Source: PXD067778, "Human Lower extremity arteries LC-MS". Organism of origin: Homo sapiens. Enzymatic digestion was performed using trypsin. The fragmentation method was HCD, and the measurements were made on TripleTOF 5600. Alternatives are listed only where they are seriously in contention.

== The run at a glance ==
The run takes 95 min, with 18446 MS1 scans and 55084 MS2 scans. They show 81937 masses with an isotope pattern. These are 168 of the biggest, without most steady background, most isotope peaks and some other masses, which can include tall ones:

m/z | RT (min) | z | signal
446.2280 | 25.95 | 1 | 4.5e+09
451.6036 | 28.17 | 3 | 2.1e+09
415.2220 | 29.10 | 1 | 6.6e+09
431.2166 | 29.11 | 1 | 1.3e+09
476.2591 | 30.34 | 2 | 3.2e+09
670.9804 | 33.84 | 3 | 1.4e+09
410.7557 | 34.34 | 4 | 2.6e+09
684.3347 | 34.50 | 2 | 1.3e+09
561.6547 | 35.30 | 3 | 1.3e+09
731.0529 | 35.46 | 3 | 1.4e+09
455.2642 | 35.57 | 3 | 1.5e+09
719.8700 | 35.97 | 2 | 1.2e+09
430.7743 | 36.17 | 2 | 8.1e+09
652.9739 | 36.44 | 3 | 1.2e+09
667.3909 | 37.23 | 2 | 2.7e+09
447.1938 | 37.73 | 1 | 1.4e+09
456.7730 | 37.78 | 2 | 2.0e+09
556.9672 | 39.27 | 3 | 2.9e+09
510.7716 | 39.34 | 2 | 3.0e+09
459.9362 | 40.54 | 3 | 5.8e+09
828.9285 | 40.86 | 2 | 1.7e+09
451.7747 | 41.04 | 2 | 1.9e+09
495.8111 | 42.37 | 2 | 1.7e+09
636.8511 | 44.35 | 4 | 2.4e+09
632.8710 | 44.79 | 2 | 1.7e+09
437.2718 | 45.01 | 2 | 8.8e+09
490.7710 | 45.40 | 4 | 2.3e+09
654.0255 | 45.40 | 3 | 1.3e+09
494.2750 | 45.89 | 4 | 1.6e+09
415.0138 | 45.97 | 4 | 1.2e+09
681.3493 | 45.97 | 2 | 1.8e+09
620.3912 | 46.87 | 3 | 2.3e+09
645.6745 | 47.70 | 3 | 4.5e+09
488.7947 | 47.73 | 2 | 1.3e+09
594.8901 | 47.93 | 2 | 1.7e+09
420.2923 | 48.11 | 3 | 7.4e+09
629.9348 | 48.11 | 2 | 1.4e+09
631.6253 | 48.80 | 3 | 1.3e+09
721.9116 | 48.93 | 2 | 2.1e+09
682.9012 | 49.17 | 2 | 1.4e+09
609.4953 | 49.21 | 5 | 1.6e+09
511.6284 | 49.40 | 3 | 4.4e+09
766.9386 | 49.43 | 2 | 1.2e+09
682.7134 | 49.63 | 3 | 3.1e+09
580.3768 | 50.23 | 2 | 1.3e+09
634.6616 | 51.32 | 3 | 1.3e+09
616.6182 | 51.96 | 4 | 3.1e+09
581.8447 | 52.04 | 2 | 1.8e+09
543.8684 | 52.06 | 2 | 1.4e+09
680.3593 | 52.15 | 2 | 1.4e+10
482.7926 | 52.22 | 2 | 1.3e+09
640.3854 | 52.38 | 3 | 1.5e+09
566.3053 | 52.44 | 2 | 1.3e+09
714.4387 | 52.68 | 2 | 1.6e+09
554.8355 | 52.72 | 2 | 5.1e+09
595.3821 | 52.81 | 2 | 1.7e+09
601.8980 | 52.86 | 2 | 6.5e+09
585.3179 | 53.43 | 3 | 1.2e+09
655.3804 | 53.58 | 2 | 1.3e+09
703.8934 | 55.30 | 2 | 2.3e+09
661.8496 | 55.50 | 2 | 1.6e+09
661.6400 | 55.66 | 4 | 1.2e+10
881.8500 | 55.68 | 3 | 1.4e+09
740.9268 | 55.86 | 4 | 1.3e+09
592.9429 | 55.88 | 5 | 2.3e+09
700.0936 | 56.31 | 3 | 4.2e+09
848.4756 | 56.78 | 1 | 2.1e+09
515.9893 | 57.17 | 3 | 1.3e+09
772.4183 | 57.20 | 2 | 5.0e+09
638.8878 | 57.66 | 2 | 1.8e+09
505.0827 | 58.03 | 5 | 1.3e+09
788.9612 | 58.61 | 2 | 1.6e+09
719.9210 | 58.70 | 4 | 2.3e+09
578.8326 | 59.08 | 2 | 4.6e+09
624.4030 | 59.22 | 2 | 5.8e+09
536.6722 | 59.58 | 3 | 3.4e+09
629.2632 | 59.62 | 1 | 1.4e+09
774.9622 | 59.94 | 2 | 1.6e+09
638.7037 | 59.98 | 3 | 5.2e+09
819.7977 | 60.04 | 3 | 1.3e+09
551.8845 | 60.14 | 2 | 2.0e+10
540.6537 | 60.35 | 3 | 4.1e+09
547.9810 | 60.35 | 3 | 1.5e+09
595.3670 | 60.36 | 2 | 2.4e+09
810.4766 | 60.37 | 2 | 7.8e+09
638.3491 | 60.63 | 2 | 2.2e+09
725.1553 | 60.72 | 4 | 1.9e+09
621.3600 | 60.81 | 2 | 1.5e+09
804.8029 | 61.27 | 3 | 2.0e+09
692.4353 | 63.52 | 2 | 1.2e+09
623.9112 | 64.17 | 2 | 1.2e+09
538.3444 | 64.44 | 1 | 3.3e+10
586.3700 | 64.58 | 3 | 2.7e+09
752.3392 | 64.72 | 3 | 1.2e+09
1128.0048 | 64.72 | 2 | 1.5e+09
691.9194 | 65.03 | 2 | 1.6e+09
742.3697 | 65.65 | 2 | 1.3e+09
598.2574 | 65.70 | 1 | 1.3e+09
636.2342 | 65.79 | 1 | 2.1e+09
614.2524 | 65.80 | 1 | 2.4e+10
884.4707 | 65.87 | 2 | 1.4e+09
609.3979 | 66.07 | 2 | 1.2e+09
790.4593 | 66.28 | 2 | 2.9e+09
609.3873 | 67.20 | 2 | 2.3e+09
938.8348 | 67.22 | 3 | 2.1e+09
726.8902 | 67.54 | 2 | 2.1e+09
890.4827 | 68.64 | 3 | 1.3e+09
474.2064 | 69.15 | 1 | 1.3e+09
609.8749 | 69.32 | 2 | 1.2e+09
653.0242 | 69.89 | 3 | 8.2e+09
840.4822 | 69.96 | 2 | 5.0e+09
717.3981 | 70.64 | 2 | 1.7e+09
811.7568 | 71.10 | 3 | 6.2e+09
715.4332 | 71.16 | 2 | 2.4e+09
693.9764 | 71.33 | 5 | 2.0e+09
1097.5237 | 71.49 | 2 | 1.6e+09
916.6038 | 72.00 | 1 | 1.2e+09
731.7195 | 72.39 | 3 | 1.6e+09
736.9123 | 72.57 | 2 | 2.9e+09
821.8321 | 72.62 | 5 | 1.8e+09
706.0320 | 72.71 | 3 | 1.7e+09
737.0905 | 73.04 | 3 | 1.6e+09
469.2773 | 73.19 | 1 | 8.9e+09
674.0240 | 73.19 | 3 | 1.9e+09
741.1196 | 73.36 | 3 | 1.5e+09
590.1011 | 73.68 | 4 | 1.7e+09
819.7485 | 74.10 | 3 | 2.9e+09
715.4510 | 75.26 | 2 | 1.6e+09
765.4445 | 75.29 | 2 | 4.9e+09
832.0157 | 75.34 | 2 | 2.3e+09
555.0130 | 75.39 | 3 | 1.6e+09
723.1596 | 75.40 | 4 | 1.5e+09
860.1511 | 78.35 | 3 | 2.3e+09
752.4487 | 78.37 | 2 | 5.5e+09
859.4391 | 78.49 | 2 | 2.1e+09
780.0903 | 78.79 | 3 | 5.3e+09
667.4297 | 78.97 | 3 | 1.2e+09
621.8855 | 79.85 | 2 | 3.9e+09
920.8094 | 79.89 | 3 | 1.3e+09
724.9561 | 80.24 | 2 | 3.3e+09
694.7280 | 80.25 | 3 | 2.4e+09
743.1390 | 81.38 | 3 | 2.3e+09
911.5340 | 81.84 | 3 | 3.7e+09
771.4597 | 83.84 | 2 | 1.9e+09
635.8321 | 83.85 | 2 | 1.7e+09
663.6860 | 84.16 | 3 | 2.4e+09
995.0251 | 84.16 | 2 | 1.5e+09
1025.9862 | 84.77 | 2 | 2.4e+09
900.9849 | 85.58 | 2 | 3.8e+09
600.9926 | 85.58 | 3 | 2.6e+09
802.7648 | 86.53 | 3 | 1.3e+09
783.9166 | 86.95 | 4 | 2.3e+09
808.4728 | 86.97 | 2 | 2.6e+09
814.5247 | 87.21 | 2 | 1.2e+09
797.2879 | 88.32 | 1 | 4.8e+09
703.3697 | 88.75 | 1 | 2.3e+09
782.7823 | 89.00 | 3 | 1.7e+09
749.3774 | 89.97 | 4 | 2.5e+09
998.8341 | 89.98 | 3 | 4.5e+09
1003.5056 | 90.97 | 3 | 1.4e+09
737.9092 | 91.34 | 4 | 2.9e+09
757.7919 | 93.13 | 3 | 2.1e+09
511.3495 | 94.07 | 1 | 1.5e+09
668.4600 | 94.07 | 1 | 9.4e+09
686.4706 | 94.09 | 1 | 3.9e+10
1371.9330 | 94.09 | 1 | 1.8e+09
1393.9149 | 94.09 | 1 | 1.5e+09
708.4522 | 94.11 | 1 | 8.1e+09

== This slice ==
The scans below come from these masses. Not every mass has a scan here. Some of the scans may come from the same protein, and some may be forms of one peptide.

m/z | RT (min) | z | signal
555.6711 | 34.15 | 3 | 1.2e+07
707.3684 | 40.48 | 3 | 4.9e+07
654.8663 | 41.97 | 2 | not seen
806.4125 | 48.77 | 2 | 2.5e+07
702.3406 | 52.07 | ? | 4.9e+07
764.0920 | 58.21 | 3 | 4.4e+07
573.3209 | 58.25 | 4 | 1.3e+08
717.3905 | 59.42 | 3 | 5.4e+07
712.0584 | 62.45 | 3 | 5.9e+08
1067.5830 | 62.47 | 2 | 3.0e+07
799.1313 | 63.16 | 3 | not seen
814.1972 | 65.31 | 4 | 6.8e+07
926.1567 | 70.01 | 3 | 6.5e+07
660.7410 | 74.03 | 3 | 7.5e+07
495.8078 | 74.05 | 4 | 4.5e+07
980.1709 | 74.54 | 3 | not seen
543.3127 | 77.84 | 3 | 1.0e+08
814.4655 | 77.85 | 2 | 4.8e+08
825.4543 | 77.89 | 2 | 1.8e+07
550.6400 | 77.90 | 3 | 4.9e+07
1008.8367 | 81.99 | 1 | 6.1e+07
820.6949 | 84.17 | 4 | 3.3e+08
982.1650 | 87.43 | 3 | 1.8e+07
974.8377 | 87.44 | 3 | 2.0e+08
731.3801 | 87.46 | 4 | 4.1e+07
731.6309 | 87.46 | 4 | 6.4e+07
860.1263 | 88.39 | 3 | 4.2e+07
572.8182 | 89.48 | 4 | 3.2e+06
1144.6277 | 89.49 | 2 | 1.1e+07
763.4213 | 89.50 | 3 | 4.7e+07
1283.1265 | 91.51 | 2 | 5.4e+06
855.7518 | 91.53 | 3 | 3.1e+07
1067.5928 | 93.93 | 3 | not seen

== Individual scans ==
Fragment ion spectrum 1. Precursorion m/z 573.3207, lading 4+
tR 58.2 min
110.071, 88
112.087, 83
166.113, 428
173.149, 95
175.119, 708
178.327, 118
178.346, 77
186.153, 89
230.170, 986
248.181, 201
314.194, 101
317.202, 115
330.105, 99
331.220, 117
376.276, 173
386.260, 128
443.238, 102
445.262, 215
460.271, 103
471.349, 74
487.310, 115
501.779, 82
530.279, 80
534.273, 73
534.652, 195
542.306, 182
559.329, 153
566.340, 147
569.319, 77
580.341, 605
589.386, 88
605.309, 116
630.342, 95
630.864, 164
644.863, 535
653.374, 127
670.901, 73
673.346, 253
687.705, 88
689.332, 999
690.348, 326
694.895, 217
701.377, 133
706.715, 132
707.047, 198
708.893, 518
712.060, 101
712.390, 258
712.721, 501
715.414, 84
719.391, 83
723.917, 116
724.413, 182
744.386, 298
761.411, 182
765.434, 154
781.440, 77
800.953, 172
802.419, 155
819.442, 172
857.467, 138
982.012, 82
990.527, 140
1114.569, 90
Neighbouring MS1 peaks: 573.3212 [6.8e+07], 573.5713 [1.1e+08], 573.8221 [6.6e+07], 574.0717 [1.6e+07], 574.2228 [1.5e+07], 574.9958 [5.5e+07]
Proposed sequence: [TMT6plex]-SQEDLK[TMT6plex]EQLAMVERR
Match confidence: 99%
Source protein: Myosin-2 (MYH2, Q9UKX2) (or a close relative)
Peak assignments:
175.119 y1
331.220 y2
166.113 y2²⁺
559.329 y4
761.411 y6
501.779 y8²⁺
534.652 y11³⁺
317.202 b1
445.262 b2
689.332 b4
802.419 b5
580.341 b6²⁺
644.863 b7²⁺
708.893 b8²⁺
765.434 b9²⁺
800.953 b10²⁺
314.194 y2-NH3
443.238 y3-NH3
542.306 y4-NH3
673.346 y5-NH3
744.386 y6-NH3
857.467 y7-NH3
1114.569 y9-NH3
471.349 internal-LK[TMT6plex]
487.310 internal-K[TMT6plex]E
112.087 imm(R-NH3)
230.170 whole tag

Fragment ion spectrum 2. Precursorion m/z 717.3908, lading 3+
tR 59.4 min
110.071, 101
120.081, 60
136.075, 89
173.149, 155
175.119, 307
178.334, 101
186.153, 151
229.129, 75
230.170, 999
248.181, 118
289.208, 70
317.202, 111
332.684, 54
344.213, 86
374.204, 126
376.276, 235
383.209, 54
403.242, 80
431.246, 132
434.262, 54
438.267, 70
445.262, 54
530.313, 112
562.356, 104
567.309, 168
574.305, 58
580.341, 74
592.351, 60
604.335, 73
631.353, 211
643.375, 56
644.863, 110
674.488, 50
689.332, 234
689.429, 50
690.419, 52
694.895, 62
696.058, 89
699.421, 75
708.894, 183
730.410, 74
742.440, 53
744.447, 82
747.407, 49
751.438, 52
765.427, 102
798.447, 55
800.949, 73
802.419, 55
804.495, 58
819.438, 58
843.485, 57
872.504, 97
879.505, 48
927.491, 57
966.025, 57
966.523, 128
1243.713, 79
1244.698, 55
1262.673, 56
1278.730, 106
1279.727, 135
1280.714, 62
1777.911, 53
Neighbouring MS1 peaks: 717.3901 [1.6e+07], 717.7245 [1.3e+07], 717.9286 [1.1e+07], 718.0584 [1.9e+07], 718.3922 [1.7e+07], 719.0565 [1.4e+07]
Compared with scan 1, the neutral mass is about 140.10 Da lighter. Shared peaks include that scan's b4, b5, b6²⁺, b7²⁺, b8²⁺, b9²⁺, b10²⁺ and y1.
Proposed sequence: [TMT6plex]-SQEDLK[TMT6plex]EQLAM[Oxidation]VER
Match confidence: 99%
Source protein: Myosin-2 (MYH2, Q9UKX2) (or a close relative)
Peak assignments:
175.119 y1
317.202 b1
445.262 b2
574.305 b3
689.332 b4
802.419 b5
580.341 b6²⁺
644.863 b7²⁺
708.894 b8²⁺
765.427 b9²⁺
800.949 b10²⁺
798.447 y7-CH4SO
927.491 y8-CH4SO
289.208 a1
696.058 p-CH4SO³⁺
230.170 whole tag

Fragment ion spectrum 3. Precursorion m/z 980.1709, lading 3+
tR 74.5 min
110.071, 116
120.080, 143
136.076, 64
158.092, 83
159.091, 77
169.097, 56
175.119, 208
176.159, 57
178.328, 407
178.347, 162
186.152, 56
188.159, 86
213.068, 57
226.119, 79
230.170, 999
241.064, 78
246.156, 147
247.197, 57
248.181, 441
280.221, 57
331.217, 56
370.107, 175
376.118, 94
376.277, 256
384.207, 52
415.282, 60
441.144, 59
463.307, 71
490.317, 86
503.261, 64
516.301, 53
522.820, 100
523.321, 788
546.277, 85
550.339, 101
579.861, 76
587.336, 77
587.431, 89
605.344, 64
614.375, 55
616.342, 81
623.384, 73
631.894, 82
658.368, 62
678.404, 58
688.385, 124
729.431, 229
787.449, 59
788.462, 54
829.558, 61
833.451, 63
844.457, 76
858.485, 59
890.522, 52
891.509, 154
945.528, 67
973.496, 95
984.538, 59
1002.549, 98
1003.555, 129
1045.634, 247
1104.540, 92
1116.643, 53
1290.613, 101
Proposed sequence: [TMT6plex]-K[TMT6plex]LETDISQM[Oxidation]QGEMEDILQEAR
Match confidence: 98%
Source protein: Myosin-2 (MYH2, Q9UKX2)
Peak assignments:
175.119 y1
246.156 y2
503.261 y4
616.342 y5
729.431 y6
844.457 y7
973.496 y8
1104.540 y9
1290.613 y11
587.431 b1
829.558 b3
415.282 b3²⁺
1045.634 b5
523.321 b5²⁺
579.861 b6²⁺
623.384 b7²⁺
158.092 y1-NH3
614.375 b7-H2O²⁺
678.404 b8-H2O²⁺
376.118 internal-MED
230.170 whole tag

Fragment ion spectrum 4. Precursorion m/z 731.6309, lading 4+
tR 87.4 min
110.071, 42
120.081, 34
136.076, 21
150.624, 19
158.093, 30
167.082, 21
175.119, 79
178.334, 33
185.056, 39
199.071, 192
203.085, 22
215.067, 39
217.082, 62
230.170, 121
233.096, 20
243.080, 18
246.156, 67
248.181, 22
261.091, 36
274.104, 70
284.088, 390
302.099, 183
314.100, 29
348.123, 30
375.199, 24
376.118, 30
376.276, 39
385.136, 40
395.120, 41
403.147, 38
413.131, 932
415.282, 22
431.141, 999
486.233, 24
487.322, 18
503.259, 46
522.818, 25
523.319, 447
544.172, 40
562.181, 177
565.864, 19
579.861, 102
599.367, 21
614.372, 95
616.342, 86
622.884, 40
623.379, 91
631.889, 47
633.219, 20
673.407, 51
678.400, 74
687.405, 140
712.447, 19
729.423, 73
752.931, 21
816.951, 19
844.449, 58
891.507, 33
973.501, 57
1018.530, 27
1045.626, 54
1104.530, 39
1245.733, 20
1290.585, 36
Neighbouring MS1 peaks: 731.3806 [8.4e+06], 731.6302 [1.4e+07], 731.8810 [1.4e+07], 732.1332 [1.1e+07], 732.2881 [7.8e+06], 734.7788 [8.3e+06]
Proposed sequence: [TMT6plex]-K[TMT6plex]LETDISQMQGEMEDILQEAR picked at isotope +1
Match confidence: 99%
Source protein: Myosin-2 (MYH2, Q9UKX2)
Peak assignments:
175.119 y1
246.156 y2
375.199 y3
503.259 y4
616.342 y5
729.423 y6
844.449 y7
973.501 y8
1104.530 y9
1290.585 y11
415.282 b3²⁺
1045.626 b5
523.319 b5²⁺
579.861 b6²⁺
1245.733 b7
623.379 b7²⁺
687.405 b8²⁺
752.931 b9²⁺
816.951 b10²⁺
158.093 y1-NH3
486.233 y4-NH3
614.372 b7-H2O²⁺
678.400 b8-H2O²⁺
376.118 internal-MED
230.170 whole tag

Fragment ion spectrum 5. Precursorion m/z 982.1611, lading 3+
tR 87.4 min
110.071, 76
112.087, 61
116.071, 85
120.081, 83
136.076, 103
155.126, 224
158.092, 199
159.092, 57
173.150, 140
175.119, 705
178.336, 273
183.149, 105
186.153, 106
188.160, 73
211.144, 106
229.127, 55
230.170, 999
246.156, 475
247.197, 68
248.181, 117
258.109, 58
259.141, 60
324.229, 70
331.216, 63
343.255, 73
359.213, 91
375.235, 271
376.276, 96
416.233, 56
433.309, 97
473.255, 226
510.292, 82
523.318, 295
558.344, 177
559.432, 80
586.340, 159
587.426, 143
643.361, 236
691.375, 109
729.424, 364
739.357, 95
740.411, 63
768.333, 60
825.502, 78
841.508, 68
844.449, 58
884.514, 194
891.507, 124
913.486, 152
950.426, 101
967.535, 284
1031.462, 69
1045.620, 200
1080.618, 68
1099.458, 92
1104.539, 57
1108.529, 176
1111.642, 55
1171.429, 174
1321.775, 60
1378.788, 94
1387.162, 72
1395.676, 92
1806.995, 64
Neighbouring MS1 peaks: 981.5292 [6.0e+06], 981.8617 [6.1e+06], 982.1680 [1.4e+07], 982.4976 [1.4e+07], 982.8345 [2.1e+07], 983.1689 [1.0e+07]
Proposed sequence: [TMT6plex]-K[TMT6plex]LETDISQMQGEMEDILQEAR + a sodium ion in place of a proton (+21.982 Da) (site open)
Match confidence: 40%
Source protein: Myosin-2 (MYH2, Q9UKX2), if the peptide is right
Peak assignments:
175.119 y1
246.156 y2
729.424 y6
844.449 y7
1104.539 y9
950.426 y16²⁺
587.426 b1
1045.620 b5
523.318 b5²⁺
1108.529 b15²⁺
158.092 y1-NH3
229.127 y2-NH3
559.432 a1
112.087 imm(R-NH3)
230.170 whole tag

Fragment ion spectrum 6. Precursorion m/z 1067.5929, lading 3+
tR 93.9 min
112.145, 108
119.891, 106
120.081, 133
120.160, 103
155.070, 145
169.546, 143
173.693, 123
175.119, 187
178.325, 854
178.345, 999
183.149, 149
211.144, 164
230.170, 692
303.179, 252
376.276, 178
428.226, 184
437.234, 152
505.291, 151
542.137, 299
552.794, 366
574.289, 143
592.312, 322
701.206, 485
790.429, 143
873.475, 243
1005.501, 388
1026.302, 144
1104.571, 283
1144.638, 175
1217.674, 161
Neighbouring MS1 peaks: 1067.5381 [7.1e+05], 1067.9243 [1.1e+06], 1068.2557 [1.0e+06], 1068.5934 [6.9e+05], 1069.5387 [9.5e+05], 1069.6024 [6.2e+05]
Proposed sequence: [TMT6plex]-SSTSPTTNVLLSPLSVATALSALSLGAEQR
Match confidence: 90%
Source protein: Pigment epithelium-derived factor (SERPINF1, P36955)
Peak assignments:
175.119 y1
303.179 y2
873.475 y8
1144.638 y11
505.291 b3
592.312 b4
790.429 b6
1005.501 b8
1104.571 b9
1217.674 b10
230.170 whole tag

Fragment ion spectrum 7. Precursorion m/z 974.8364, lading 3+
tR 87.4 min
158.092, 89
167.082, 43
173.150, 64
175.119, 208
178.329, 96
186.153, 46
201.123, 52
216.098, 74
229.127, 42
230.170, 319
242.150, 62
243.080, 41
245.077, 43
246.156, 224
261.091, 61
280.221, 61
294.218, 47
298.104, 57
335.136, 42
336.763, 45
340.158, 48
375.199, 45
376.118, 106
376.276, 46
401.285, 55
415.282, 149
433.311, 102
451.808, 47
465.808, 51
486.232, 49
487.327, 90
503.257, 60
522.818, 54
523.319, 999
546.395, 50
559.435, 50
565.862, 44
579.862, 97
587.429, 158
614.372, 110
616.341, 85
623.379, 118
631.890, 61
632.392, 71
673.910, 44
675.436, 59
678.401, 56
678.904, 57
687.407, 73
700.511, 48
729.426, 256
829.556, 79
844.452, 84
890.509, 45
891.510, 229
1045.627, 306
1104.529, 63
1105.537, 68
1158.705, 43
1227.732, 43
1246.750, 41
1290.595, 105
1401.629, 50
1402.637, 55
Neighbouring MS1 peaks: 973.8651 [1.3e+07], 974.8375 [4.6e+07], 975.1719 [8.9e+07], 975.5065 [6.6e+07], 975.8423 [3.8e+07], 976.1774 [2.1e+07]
Relative to scan 3, the neutral mass is about 16.00 Da lighter. The peaks in common include scan 3's y1, y2, y4, y5, y6, y7, y9 and y11.
Proposed sequence: [TMT6plex]-K[TMT6plex]LETDISQMQGEMEDILQEAR
Match confidence: 99%
Source protein: Myosin-2 (MYH2, Q9UKX2)
Peak assignments:
175.119 y1
246.156 y2
375.199 y3
503.257 y4
616.341 y5
729.426 y6
844.452 y7
1104.529 y9
1290.595 y11
587.429 b1
294.218 b1²⁺
700.511 b2
829.556 b3
415.282 b3²⁺
465.808 b4²⁺
1045.627 b5
523.319 b5²⁺
1158.705 b6
579.862 b6²⁺
623.379 b7²⁺
687.407 b8²⁺
158.092 y1-NH3
229.127 y2-NH3
486.232 y4-NH3
1401.629 y12-NH3
1227.732 b7-H2O
614.372 b7-H2O²⁺
678.401 b8-H2O²⁺
559.435 a1
201.123 internal-IS
216.098 internal-SQ
242.150 internal-LQ
243.080 internal-EM-H2O
245.077 internal-ED
261.091 internal-EM
376.118 internal-MED
230.170 whole tag
678.904 b8-H2O²⁺+i
1105.537 y9+i
1402.637 y12-NH3+i

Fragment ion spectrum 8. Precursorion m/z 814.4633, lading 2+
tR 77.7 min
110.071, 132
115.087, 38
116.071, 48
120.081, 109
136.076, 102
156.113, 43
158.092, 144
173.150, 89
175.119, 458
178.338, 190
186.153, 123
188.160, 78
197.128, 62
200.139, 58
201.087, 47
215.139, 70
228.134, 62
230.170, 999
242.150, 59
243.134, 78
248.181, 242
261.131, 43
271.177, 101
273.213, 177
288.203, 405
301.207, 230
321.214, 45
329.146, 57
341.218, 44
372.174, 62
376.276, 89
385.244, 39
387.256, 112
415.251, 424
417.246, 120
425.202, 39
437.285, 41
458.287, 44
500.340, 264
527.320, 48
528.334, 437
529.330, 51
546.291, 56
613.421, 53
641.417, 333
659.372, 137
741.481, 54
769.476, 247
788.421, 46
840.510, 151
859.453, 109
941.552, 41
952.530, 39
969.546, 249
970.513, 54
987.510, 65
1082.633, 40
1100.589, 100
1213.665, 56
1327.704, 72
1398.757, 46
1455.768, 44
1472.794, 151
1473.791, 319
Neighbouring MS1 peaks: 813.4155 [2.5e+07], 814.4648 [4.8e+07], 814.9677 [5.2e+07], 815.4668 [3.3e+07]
Proposed sequence: [TMT6plex]-ANLLQAEIEELR
Match confidence: 99%
Source protein: Myosin-2 (MYH2, Q9UKX2) (or a close relative)
Peak assignments:
175.119 y1
288.203 y2
417.246 y3
546.291 y4
659.372 y5
788.421 y6
859.453 y7
987.510 y8
1100.589 y9
1213.665 y10
301.207 b1
415.251 b2
528.334 b3
641.417 b4
769.476 b5
840.510 b6
969.546 b7
1082.633 b8
158.092 y1-NH3
271.177 y2-NH3
952.530 b7-NH3
273.213 a1
387.256 a2
500.340 a3
613.421 a4
741.481 a5
200.139 internal-NL-CO
201.087 internal-AE
215.139 internal-EI-CO
228.134 internal-NL
242.150 internal-LQ
243.134 internal-EI
329.146 internal-QAE
341.218 internal-NLL
372.174 internal-EIE
230.170 whole tag

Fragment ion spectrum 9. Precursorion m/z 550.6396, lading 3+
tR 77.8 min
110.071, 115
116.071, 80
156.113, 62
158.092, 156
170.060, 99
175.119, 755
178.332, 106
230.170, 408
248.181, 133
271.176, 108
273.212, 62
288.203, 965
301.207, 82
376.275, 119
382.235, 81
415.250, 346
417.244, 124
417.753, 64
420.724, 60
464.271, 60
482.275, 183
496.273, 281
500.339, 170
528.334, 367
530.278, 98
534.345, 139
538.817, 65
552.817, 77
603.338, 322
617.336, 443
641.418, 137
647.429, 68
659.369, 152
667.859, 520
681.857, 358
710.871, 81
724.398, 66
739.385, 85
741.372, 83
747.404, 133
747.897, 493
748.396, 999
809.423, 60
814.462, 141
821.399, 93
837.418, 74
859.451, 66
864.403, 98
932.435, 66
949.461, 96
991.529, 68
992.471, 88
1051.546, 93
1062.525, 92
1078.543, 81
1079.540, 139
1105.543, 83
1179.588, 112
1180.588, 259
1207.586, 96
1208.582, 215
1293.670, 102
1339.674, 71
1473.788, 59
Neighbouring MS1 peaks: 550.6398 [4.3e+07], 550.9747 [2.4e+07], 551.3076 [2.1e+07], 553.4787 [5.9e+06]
Relative to scan 8, the neutral mass is about 21.98 Da heavier. Recurring here: that scan's b1, b2, b3, b4, y1, y2, y3 and y5. Moved by the same mass: scan 8's b7 to 991.529.
Proposed sequence: [TMT6plex]-ANLLQAEIEELR with a sodium ion in place of a proton (+21.982 Da) (unlocalised)
Match confidence: 90%
Source protein: Myosin-2 (MYH2, Q9UKX2) (or a close relative)
Peak assignments:
175.119 y1
288.203 y2
417.244 y3
659.369 y5
301.207 b1
415.250 b2
528.334 b3
641.418 b4
991.529 b7
158.092 y1-NH3
271.176 y2-NH3
864.403 y7-NH3
992.471 y8-NH3
1105.543 y9-NH3
273.212 a1
500.339 a3
230.170 whole tag

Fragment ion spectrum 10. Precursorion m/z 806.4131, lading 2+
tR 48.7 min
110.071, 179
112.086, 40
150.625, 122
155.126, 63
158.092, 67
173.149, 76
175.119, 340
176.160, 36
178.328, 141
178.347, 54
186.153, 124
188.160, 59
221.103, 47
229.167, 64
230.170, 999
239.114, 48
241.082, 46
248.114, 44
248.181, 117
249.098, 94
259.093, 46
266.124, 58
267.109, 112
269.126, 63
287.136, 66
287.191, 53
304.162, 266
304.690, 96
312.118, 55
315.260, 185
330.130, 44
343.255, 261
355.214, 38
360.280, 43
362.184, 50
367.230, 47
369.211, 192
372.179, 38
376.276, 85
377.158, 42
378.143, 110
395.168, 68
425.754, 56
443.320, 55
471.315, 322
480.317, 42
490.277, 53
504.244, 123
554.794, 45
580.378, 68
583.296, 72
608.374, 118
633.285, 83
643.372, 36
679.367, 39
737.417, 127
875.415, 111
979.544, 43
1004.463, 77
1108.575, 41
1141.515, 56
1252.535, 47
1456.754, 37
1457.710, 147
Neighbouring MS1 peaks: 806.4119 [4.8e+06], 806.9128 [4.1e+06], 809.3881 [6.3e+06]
Proposed sequence: [TMT6plex]-LQHELEEAEER
Match confidence: 50%
Other contenders: [TMT6plex]-IQHELEEAEER [50%]
Mass alone cannot separate the I and L versions.
Source protein: Myosin-2 (MYH2, Q9UKX2) (or a close relative)
Peak assignments under the best match:
175.119 y1
304.162 y2
504.244 y4
633.285 y5
875.415 y7
1004.463 y8
1141.515 y9
343.255 b1
471.315 b2
608.374 b3
737.417 b4
425.754 b5²⁺
979.544 b6
490.277 b6²⁺
554.794 b7²⁺
158.092 y1-NH3
287.136 y2-NH3
1252.535 y10-NH3
315.260 a1
443.320 a2
580.378 a3
239.114 internal-HE-CO
241.082 internal-EE-H2O
249.098 internal-HE-H2O
259.093 internal-EE
266.124 internal-QH
267.109 internal-HE
312.118 internal-EEA-H2O
330.130 internal-EEA
372.179 internal-ELE
377.158 internal-QHE-H2O
395.168 internal-QHE
110.071 imm(H)
112.086 imm(R-NH3)
230.170 whole tag

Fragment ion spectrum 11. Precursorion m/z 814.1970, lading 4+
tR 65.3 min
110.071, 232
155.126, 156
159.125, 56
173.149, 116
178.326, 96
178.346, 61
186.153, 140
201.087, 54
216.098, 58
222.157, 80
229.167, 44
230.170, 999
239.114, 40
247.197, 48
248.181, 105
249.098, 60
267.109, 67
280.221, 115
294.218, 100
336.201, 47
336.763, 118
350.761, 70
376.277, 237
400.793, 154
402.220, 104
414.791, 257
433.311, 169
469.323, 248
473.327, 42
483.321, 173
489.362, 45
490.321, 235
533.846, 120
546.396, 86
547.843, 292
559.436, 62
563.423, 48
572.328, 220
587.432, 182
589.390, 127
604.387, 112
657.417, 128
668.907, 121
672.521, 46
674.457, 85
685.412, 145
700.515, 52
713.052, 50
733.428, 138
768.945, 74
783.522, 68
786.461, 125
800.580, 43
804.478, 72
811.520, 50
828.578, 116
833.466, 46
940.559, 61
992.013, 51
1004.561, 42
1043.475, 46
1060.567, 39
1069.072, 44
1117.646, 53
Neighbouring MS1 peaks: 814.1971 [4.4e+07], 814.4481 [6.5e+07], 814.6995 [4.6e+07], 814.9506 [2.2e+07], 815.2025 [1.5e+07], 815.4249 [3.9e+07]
Proposed sequence: [TMT6plex]-K[TMT6plex]LQHELEEAEERADIAESQVNK[TMT6plex]
Match confidence: 99%
Source protein: Myosin-2 (MYH2, Q9UKX2) (or a close relative)
Peak assignments:
376.277 y1
490.321 y2
589.390 y3
804.478 y5
1004.561 y7
1117.646 y8
587.432 b1
294.218 b1²⁺
700.515 b2
350.761 b2²⁺
828.578 b3
414.791 b3²⁺
483.321 b4²⁺
547.843 b5²⁺
604.387 b6²⁺
668.907 b7²⁺
733.428 b8²⁺
768.945 b9²⁺
833.466 b10²⁺
1069.072 b14²⁺
713.052 b14³⁺
1060.567 b14-NH3²⁺
559.436 a1
672.521 a2
800.580 a3
201.087 internal-EA
216.098 internal-SQ
239.114 internal-HE-CO
249.098 internal-HE-H2O
267.109 internal-HE
110.071 imm(H)
230.170 whole tag

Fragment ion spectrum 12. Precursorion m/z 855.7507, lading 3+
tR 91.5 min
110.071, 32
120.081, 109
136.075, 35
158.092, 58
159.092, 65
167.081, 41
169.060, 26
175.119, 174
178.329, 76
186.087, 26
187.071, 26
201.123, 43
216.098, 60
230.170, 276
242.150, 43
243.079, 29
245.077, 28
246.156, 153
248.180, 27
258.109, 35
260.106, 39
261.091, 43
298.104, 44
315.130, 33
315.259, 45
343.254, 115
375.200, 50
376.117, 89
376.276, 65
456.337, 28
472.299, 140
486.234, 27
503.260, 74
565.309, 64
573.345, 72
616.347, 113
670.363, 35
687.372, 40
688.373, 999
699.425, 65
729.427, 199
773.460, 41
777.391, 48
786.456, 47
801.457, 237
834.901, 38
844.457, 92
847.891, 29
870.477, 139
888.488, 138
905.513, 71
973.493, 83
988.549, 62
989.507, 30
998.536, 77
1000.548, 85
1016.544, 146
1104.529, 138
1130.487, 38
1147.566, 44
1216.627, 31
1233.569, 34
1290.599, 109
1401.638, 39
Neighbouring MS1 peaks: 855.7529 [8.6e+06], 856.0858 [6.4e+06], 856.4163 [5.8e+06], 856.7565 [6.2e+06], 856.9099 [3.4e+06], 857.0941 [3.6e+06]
Relative to scan 7, the neutral mass is about 357.26 Da lighter. Recurring here: scan 7's y2, y3, y4, y5, y6, y7, y9 and y11. Shifted by that mass: that scan's b2 to 343.254 (b1 here), b3 to 472.299 (b2 here), b5 to 688.373 (b4 here), b6 to 801.457 (b5 here).
Proposed sequence: [TMT6plex]-LETDISQMQGEMEDILQEAR
Match confidence: 99%
Source protein: Myosin-2 (MYH2, Q9UKX2)
Peak assignments:
175.119 y1
246.156 y2
375.200 y3
503.260 y4
616.347 y5
729.427 y6
844.457 y7
973.493 y8
1104.529 y9
1233.569 y10
1290.599 y11
343.254 b1
472.299 b2
573.345 b3
688.373 b4
801.457 b5
888.488 b6
1016.544 b7
158.092 y1-NH3
486.234 y4-NH3
1401.638 y12-NH3
670.363 b4-H2O
870.477 b6-H2O
998.536 b7-H2O
315.259 a1
773.460 a5
988.549 a7
169.060 internal-GE-H2O
186.087 internal-QG
187.071 internal-GE
201.123 internal-IS
216.098 internal-SQ
242.150 internal-LQ
243.079 internal-EM-H2O
245.077 internal-ED
258.109 internal-QE
260.106 internal-QM
261.091 internal-EM
315.130 internal-QGE
376.117 internal-MED
230.170 whole tag

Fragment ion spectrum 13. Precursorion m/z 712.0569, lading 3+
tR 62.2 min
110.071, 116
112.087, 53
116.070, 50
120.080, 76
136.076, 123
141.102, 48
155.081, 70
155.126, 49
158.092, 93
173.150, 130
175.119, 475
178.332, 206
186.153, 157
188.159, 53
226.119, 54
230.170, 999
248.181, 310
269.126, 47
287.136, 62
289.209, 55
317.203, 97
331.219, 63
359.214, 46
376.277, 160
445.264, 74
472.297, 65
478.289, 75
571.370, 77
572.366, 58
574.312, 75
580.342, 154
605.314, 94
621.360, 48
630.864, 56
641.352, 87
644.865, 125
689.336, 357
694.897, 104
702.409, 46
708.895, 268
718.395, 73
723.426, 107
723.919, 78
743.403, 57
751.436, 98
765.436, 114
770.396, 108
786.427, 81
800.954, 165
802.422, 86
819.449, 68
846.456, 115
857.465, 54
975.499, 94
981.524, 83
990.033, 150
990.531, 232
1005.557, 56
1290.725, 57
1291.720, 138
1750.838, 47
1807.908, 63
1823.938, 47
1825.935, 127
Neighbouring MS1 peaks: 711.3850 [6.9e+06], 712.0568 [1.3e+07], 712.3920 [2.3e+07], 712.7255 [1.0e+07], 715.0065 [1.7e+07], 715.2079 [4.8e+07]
Compared with scan 2, the neutral mass is about 16.00 Da lighter. Shared peaks include scan 2's b4, b5, b6²⁺, b7²⁺, b8²⁺, b9²⁺, b10²⁺ and y1.
Proposed sequence: [TMT6plex]-SQEDLK[TMT6plex]EQLAMVER
Match confidence: 99%
Source protein: Myosin-2 (MYH2, Q9UKX2) (or a close relative)
Peak assignments:
175.119 y1
605.314 y5
718.395 y6
846.456 y7
975.499 y8
723.426 y10²⁺
317.203 b1
445.264 b2
574.312 b3
689.336 b4
802.422 b5
580.342 b6²⁺
644.865 b7²⁺
708.895 b8²⁺
765.436 b9²⁺
800.954 b10²⁺
158.092 y1-NH3
287.136 y2-NH3
857.465 b11-H2O²⁺
289.209 a1
112.087 imm(R-NH3)
230.170 whole tag

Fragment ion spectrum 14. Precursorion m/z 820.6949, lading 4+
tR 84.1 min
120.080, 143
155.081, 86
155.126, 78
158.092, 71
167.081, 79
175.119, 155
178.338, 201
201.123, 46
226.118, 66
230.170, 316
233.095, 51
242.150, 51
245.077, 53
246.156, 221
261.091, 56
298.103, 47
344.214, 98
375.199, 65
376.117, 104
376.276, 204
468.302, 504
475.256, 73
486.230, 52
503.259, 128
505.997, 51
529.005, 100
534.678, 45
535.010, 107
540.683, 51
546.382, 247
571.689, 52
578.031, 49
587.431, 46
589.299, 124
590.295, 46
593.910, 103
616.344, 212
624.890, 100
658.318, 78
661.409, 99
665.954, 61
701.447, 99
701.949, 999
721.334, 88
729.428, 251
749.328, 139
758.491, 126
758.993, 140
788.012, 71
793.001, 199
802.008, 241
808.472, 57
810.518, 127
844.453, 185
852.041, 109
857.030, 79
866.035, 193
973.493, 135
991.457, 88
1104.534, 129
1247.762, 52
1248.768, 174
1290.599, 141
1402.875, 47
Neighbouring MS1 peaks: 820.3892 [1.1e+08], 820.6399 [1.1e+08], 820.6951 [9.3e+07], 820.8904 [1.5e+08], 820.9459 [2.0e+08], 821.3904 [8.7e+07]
Against scan 7, the neutral mass is about 357.26 Da heavier. Recurring here: scan 7's y2, y3, y4, y5, y6, y7, y9 and y11. Shifted by that mass, divided by the ion's charge: that scan's b3²⁺ to 593.910 (b4²⁺ here), b5 to 1402.875 (b6 here), b5²⁺ to 701.949 (b6²⁺ here), b6²⁺ to 758.491 (b7²⁺ here), b7²⁺ to 802.008 (b8²⁺ here).
Proposed sequence: [TMT6plex]-K[TMT6plex]K[TMT6plex]LETDISQMQGEMEDILQEAR
Match confidence: 99%
Source protein: Myosin-2 (MYH2, Q9UKX2)
Peak assignments:
175.119 y1
246.156 y2
375.199 y3
503.259 y4
616.344 y5
729.428 y6
844.453 y7
973.493 y8
1104.534 y9
1290.599 y11
587.431 b1
593.910 b4²⁺
1402.875 b6
701.949 b6²⁺
468.302 b6³⁺
758.491 b7²⁺
505.997 b7³⁺
802.008 b8²⁺
535.010 b8³⁺
866.035 b9²⁺
158.092 y1-NH3
486.230 y4-NH3
793.001 b8-H2O²⁺
857.030 b9-H2O²⁺
201.123 internal-IS
233.095 internal-EM-CO
242.150 internal-LQ
245.077 internal-ED
261.091 internal-EM
376.117 internal-MED
230.170 whole tag
758.993 b7²⁺+i

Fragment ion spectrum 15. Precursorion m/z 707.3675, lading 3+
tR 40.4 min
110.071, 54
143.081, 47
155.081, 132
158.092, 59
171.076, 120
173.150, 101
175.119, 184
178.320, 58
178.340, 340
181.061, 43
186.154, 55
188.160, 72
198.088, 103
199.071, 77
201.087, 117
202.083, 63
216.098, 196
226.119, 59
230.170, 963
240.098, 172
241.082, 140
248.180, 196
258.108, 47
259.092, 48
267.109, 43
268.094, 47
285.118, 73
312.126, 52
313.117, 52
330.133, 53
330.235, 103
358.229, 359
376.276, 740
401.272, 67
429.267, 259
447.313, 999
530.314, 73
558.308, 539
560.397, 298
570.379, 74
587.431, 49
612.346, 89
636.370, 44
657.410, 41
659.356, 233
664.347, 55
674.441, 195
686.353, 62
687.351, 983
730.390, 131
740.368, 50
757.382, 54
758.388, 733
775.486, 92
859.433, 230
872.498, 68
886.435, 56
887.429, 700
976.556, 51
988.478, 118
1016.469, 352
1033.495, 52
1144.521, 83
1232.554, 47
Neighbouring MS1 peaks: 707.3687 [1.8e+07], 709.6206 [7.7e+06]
Proposed sequence: [TMT6plex]-QAEEAEEQSNTNLAK[TMT6plex]
Match confidence: 99%
Source protein: Myosin-2 (MYH2, Q9UKX2)
Peak assignments:
376.276 y1
447.313 y2
560.397 y3
674.441 y4
775.486 y5
976.556 y7
358.229 b1
429.267 b2
558.308 b3
687.351 b4
758.388 b5
887.429 b6
1016.469 b7
1144.521 b8
657.410 y4-NH3
872.498 y6-NH3
330.235 a1
401.272 a2
530.314 a3
659.356 a4
730.390 a5
859.433 a6
988.478 a7
198.088 internal-QS-H2O
201.087 internal-AE
202.083 internal-SN
216.098 internal-QS
240.098 internal-EQ-H2O
241.082 internal-EE-H2O
258.108 internal-EQ
259.092 internal-EE
230.170 whole tag

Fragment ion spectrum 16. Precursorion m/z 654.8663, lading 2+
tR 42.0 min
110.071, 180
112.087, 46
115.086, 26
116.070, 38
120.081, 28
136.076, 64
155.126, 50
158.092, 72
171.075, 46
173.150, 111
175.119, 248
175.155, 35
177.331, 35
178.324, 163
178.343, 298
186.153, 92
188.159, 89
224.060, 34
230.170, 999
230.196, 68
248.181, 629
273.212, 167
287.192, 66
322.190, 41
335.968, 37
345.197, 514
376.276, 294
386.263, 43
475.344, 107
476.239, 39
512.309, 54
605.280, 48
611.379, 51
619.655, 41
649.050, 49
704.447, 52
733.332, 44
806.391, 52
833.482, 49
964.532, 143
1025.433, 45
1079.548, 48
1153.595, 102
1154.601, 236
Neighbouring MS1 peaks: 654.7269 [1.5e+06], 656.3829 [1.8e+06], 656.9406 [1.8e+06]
Proposed sequence: [TMT6plex]-N[Deamidated]MEQTVK[TMT6plex]
Match confidence: 99%
Source protein: Myosin-2 (MYH2, Q9UKX2) (or a close relative)
Peak assignments:
376.276 y1
475.344 y2
704.447 y4
833.482 y5
964.532 y6
345.197 b1
476.239 b2
605.280 b3
733.332 b4
230.170 whole tag

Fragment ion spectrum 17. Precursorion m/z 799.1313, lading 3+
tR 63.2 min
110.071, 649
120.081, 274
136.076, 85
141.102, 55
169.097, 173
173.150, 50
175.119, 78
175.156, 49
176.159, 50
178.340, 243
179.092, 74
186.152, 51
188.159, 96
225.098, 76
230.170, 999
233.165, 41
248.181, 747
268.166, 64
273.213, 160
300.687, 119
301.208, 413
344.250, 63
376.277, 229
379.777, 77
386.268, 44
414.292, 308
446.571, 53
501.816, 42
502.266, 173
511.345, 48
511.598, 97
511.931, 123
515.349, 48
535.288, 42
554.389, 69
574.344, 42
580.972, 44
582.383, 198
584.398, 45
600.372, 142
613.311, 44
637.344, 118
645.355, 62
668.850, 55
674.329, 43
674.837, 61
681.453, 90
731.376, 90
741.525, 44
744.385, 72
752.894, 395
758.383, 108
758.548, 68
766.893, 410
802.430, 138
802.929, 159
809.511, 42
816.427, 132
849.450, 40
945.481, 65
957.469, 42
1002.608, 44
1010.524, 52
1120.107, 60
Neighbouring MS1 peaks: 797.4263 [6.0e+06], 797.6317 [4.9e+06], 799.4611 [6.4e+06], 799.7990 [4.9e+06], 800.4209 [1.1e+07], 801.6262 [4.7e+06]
Proposed sequence: [TMT6plex]-ALPAVQQNNLDEDLIRK[TMT6plex]
Match confidence: 99%
Source protein: Ubiquitin-like modifier-activating enzyme 1 (UBA1, P22314)
Peak assignments:
376.277 y1
758.548 y4
379.777 y4²⁺
1002.608 y6
501.816 y6²⁺
301.208 b1
414.292 b2
511.345 b3
582.383 b4
681.453 b5
809.511 b6
515.349 y2-NH3
741.525 y4-NH3
849.450 y12-NH3²⁺
273.213 a1
554.389 a4
268.166 internal-PAV
230.170 whole tag

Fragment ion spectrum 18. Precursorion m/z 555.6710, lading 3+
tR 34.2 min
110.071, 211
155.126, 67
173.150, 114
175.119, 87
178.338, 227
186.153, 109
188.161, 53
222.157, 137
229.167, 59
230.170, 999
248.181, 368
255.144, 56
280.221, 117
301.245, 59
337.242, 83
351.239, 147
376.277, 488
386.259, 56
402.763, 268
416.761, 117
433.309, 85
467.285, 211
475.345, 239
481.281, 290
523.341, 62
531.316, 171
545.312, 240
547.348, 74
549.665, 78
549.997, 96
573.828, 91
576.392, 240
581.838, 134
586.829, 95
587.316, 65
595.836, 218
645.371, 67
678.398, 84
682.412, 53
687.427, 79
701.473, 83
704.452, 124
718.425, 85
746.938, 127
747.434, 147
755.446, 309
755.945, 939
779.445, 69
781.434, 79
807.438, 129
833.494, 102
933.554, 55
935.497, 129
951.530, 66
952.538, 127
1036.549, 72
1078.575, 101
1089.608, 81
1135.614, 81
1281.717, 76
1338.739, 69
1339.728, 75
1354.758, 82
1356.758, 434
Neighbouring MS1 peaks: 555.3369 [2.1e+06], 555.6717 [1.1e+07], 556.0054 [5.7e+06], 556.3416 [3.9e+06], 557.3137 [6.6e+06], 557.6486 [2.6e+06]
Compared with scan 16, this peptide measures about 356.27 Da heavier. The peaks in common include that scan's y1, y2, y4 and y5. Shifted by that mass: scan 16's b1 to 701.473 (b2 here), b4 to 1089.608 (b5 here).
Proposed sequence: [TMT6plex]-K[TMT6plex]NMEQTVK[TMT6plex]
Match confidence: 99%
Source protein: Myosin-2 (MYH2, Q9UKX2) (or a close relative)
Peak assignments:
376.277 y1
475.345 y2
576.392 y3
704.452 y4
833.494 y5
1078.575 y7
701.473 b2
351.239 b2²⁺
416.761 b3²⁺
481.281 b4²⁺
1089.608 b5
545.312 b5²⁺
595.836 b6²⁺
645.371 b7²⁺
687.427 y4-NH3
586.829 b6-H2O²⁺
587.316 b6-NH3²⁺
549.665 p-H2O³⁺
549.997 p-NH3³⁺
230.170 whole tag

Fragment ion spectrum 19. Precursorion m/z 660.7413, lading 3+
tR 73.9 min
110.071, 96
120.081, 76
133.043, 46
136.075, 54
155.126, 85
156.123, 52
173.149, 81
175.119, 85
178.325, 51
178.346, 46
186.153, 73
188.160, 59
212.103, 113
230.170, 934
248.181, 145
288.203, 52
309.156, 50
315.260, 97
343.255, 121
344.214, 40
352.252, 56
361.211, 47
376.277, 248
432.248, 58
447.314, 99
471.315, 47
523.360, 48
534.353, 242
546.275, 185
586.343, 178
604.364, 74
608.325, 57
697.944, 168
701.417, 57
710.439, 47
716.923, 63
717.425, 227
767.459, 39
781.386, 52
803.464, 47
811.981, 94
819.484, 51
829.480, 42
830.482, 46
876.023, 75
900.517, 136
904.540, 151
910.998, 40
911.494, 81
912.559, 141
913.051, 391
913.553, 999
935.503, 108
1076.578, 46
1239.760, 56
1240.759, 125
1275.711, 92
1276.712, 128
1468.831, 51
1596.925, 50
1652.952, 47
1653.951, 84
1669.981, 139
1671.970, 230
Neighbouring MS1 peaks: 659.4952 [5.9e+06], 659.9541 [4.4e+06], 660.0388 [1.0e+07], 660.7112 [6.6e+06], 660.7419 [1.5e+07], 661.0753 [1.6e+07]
Proposed sequence: [TMT6plex]-LQDLVDK[TMT6plex]LQAK[TMT6plex] + a sodium ion in place of a proton (+21.982 Da) (site open)
Match confidence: 90%
Source protein: Myosin-2 (MYH2, Q9UKX2) (or a close relative)
Peak assignments:
376.277 y1
447.314 y2
523.360 y5²⁺
697.944 y8²⁺
819.484 y10²⁺
343.255 b1
471.315 b2
586.343 b3
935.503 b6
767.459 b9²⁺
315.260 a1
230.170 whole tag

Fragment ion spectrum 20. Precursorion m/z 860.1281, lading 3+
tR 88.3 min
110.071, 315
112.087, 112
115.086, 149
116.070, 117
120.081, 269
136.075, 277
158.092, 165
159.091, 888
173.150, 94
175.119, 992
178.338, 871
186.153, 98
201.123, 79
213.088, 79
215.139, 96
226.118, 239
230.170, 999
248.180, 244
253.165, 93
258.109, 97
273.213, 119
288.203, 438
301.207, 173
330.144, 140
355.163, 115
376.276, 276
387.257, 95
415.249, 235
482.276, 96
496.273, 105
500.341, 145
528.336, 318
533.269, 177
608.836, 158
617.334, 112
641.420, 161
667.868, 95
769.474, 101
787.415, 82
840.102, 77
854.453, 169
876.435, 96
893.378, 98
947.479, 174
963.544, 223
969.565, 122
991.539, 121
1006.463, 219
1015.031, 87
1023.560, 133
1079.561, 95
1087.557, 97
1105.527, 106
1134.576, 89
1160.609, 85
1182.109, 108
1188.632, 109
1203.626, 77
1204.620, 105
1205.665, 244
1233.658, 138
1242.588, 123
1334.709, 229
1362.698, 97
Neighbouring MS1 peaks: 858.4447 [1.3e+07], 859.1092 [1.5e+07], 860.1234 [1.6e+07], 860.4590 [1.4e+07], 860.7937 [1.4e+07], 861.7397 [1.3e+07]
Compared with scan 9, the neutral mass is about 928.47 Da heavier. The peaks in common include that scan's b1, b2, b3, b4, b7 and y1.
Proposed sequence: [TMT6plex]-ANLLQAEIEELRATLEQTER plus a sodium ion in place of a proton (+21.982 Da), site not determined
Match confidence: 90%
Source protein: Myosin-2 (MYH2, Q9UKX2) (or a close relative)
Peak assignments:
175.119 y1
533.269 y4
876.435 y7
947.479 y8
608.836 y10²⁺
301.207 b1
415.249 b2
528.336 b3
641.420 b4
769.474 b5
991.539 b7
1233.658 b9
1362.698 b10
1023.560 b16²⁺
158.092 y1-NH3
1015.031 b16-NH3²⁺
273.213 a1
387.257 a2
500.341 a3
963.544 a7
1205.665 a9
1334.709 a10
854.453 p-NH3³⁺
112.087 imm(R-NH3)
230.170 whole tag

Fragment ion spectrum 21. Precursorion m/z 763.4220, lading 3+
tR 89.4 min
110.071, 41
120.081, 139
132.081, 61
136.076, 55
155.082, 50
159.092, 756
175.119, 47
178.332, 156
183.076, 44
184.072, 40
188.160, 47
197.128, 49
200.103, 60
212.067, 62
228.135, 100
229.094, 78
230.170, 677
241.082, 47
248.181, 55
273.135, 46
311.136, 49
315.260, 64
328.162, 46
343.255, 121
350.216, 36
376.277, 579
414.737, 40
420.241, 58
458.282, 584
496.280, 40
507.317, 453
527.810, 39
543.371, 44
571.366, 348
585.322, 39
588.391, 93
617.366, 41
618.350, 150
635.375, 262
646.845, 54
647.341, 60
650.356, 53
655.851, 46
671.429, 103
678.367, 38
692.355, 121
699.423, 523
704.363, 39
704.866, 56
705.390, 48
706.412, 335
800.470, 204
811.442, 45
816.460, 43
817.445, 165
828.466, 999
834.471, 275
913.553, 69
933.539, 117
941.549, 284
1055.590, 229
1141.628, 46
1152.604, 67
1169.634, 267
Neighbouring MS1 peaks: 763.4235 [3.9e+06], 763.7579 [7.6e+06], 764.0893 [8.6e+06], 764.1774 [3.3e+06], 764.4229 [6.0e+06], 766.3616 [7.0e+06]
Proposed sequence: [TMT6plex]-LDLQEINNWVQAQMK[TMT6plex]
Match confidence: 99%
Source protein: Pigment epithelium-derived factor (SERPINF1, P36955)
Peak assignments:
376.277 y1
507.317 y2
635.375 y3
706.412 y4
834.471 y5
933.539 y6
343.255 b1
458.282 b2
571.366 b3
699.423 b4
828.466 b5
941.549 b6
1055.590 b7
1169.634 b8
617.366 y3-H2O
618.350 y3-NH3
817.445 y5-NH3
811.442 b5-NH3
1152.604 b8-NH3
315.260 a1
543.371 a3
671.429 a4
800.470 a5
913.553 a6
200.103 internal-QA
228.135 internal-IN
229.094 internal-NN
328.162 internal-QAQ
159.092 imm(W)
230.170 whole tag

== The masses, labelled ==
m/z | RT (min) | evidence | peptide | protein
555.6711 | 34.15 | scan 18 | [TMT6plex]-K[TMT6plex]NMEQTVK[TMT6plex] | MYH2 (or a close relative)
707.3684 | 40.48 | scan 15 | [TMT6plex]-QAEEAEEQSNTNLAK[TMT6plex] | MYH2
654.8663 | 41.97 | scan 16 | [TMT6plex]-N[Deamidated]MEQTVK[TMT6plex] | MYH2 (or a close relative)
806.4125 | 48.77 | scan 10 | [TMT6plex]-LQHELEEAEER (I or L uncertain) | MYH2 (or a close relative)
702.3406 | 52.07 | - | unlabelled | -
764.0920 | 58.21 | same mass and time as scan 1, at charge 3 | [TMT6plex]-SQEDLK[TMT6plex]EQLAMVERR | MYH2 (or a close relative)
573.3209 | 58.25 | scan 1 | [TMT6plex]-SQEDLK[TMT6plex]EQLAMVERR | MYH2 (or a close relative)
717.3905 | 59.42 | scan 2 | [TMT6plex]-SQEDLK[TMT6plex]EQLAM[Oxidation]VER | MYH2 (or a close relative)
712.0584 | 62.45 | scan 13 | [TMT6plex]-SQEDLK[TMT6plex]EQLAMVER | MYH2 (or a close relative)
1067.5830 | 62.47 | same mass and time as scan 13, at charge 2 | [TMT6plex]-SQEDLK[TMT6plex]EQLAMVER | MYH2 (or a close relative)
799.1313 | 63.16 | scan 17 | [TMT6plex]-ALPAVQQNNLDEDLIRK[TMT6plex] | UBA1
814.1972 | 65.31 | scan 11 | [TMT6plex]-K[TMT6plex]LQHELEEAEERADIAESQVNK[TMT6plex] | MYH2 (or a close relative)
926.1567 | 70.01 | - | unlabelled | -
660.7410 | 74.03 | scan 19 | [TMT6plex]-LQDLVDK[TMT6plex]LQAK[TMT6plex] with a sodium ion in place of a proton (+21.982 Da) (unlocalised) | MYH2 (or a close relative)
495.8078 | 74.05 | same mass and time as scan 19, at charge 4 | [TMT6plex]-LQDLVDK[TMT6plex]LQAK[TMT6plex], carrying a sodium ion in place of a proton (+21.982 Da) at an undetermined site | MYH2 (or a close relative)
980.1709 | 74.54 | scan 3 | [TMT6plex]-K[TMT6plex]LETDISQM[Oxidation]QGEMEDILQEAR | MYH2
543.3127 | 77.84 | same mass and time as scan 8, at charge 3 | [TMT6plex]-ANLLQAEIEELR | MYH2 (or a close relative)
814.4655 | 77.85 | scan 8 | [TMT6plex]-ANLLQAEIEELR | MYH2 (or a close relative)
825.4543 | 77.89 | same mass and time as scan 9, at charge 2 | [TMT6plex]-ANLLQAEIEELR with a sodium ion in place of a proton (+21.982 Da) (unlocalised) | MYH2 (or a close relative)
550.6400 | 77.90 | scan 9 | [TMT6plex]-ANLLQAEIEELR + a sodium ion in place of a proton (+21.982 Da) (site open) | MYH2 (or a close relative)
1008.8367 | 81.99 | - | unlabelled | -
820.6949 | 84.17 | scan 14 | [TMT6plex]-K[TMT6plex]K[TMT6plex]LETDISQMQGEMEDILQEAR | MYH2
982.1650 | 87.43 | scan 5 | [TMT6plex]-K[TMT6plex]LETDISQMQGEMEDILQEAR + a sodium ion in place of a proton (+21.982 Da) (site open) (only a guess) | MYH2, if the peptide is right
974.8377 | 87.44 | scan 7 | [TMT6plex]-K[TMT6plex]LETDISQMQGEMEDILQEAR | MYH2
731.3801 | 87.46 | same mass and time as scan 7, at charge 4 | [TMT6plex]-K[TMT6plex]LETDISQMQGEMEDILQEAR | MYH2
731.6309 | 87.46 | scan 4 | [TMT6plex]-K[TMT6plex]LETDISQMQGEMEDILQEAR picked at isotope +1 | MYH2
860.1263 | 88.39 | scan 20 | [TMT6plex]-ANLLQAEIEELRATLEQTER, carrying a sodium ion in place of a proton (+21.982 Da) at an undetermined site | MYH2 (or a close relative)
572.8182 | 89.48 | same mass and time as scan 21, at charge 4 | [TMT6plex]-LDLQEINNWVQAQMK[TMT6plex] | SERPINF1
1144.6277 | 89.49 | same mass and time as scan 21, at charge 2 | [TMT6plex]-LDLQEINNWVQAQMK[TMT6plex] | SERPINF1
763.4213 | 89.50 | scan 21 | [TMT6plex]-LDLQEINNWVQAQMK[TMT6plex] | SERPINF1
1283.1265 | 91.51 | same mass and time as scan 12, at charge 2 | [TMT6plex]-LETDISQMQGEMEDILQEAR | MYH2
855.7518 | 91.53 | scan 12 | [TMT6plex]-LETDISQMQGEMEDILQEAR | MYH2
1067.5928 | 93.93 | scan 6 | [TMT6plex]-SSTSPTTNVLLSPLSVATALSALSLGAEQR | SERPINF1

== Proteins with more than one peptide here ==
- Scans 1, 2, 3, 4, 7, 8, 9, 10, 11, 12, 13, 14, 15, 16, 18, 19 and 20: 13 peptides of Myosin-2 (MYH2, Q9UKX2). These scans cover residues 1669-1703, 1734-1755, 1790-1797, 1870-1880, 1887-1901 and 1904-1925 of its 1941 residues. 9 of the peptides could also come from a close relative. Scan 5 may belong here too.
- Scans 6 and 21: 2 peptides of Pigment epithelium-derived factor (SERPINF1, P36955). These scans cover residues 70-99 and 175-189 of its 418 residues.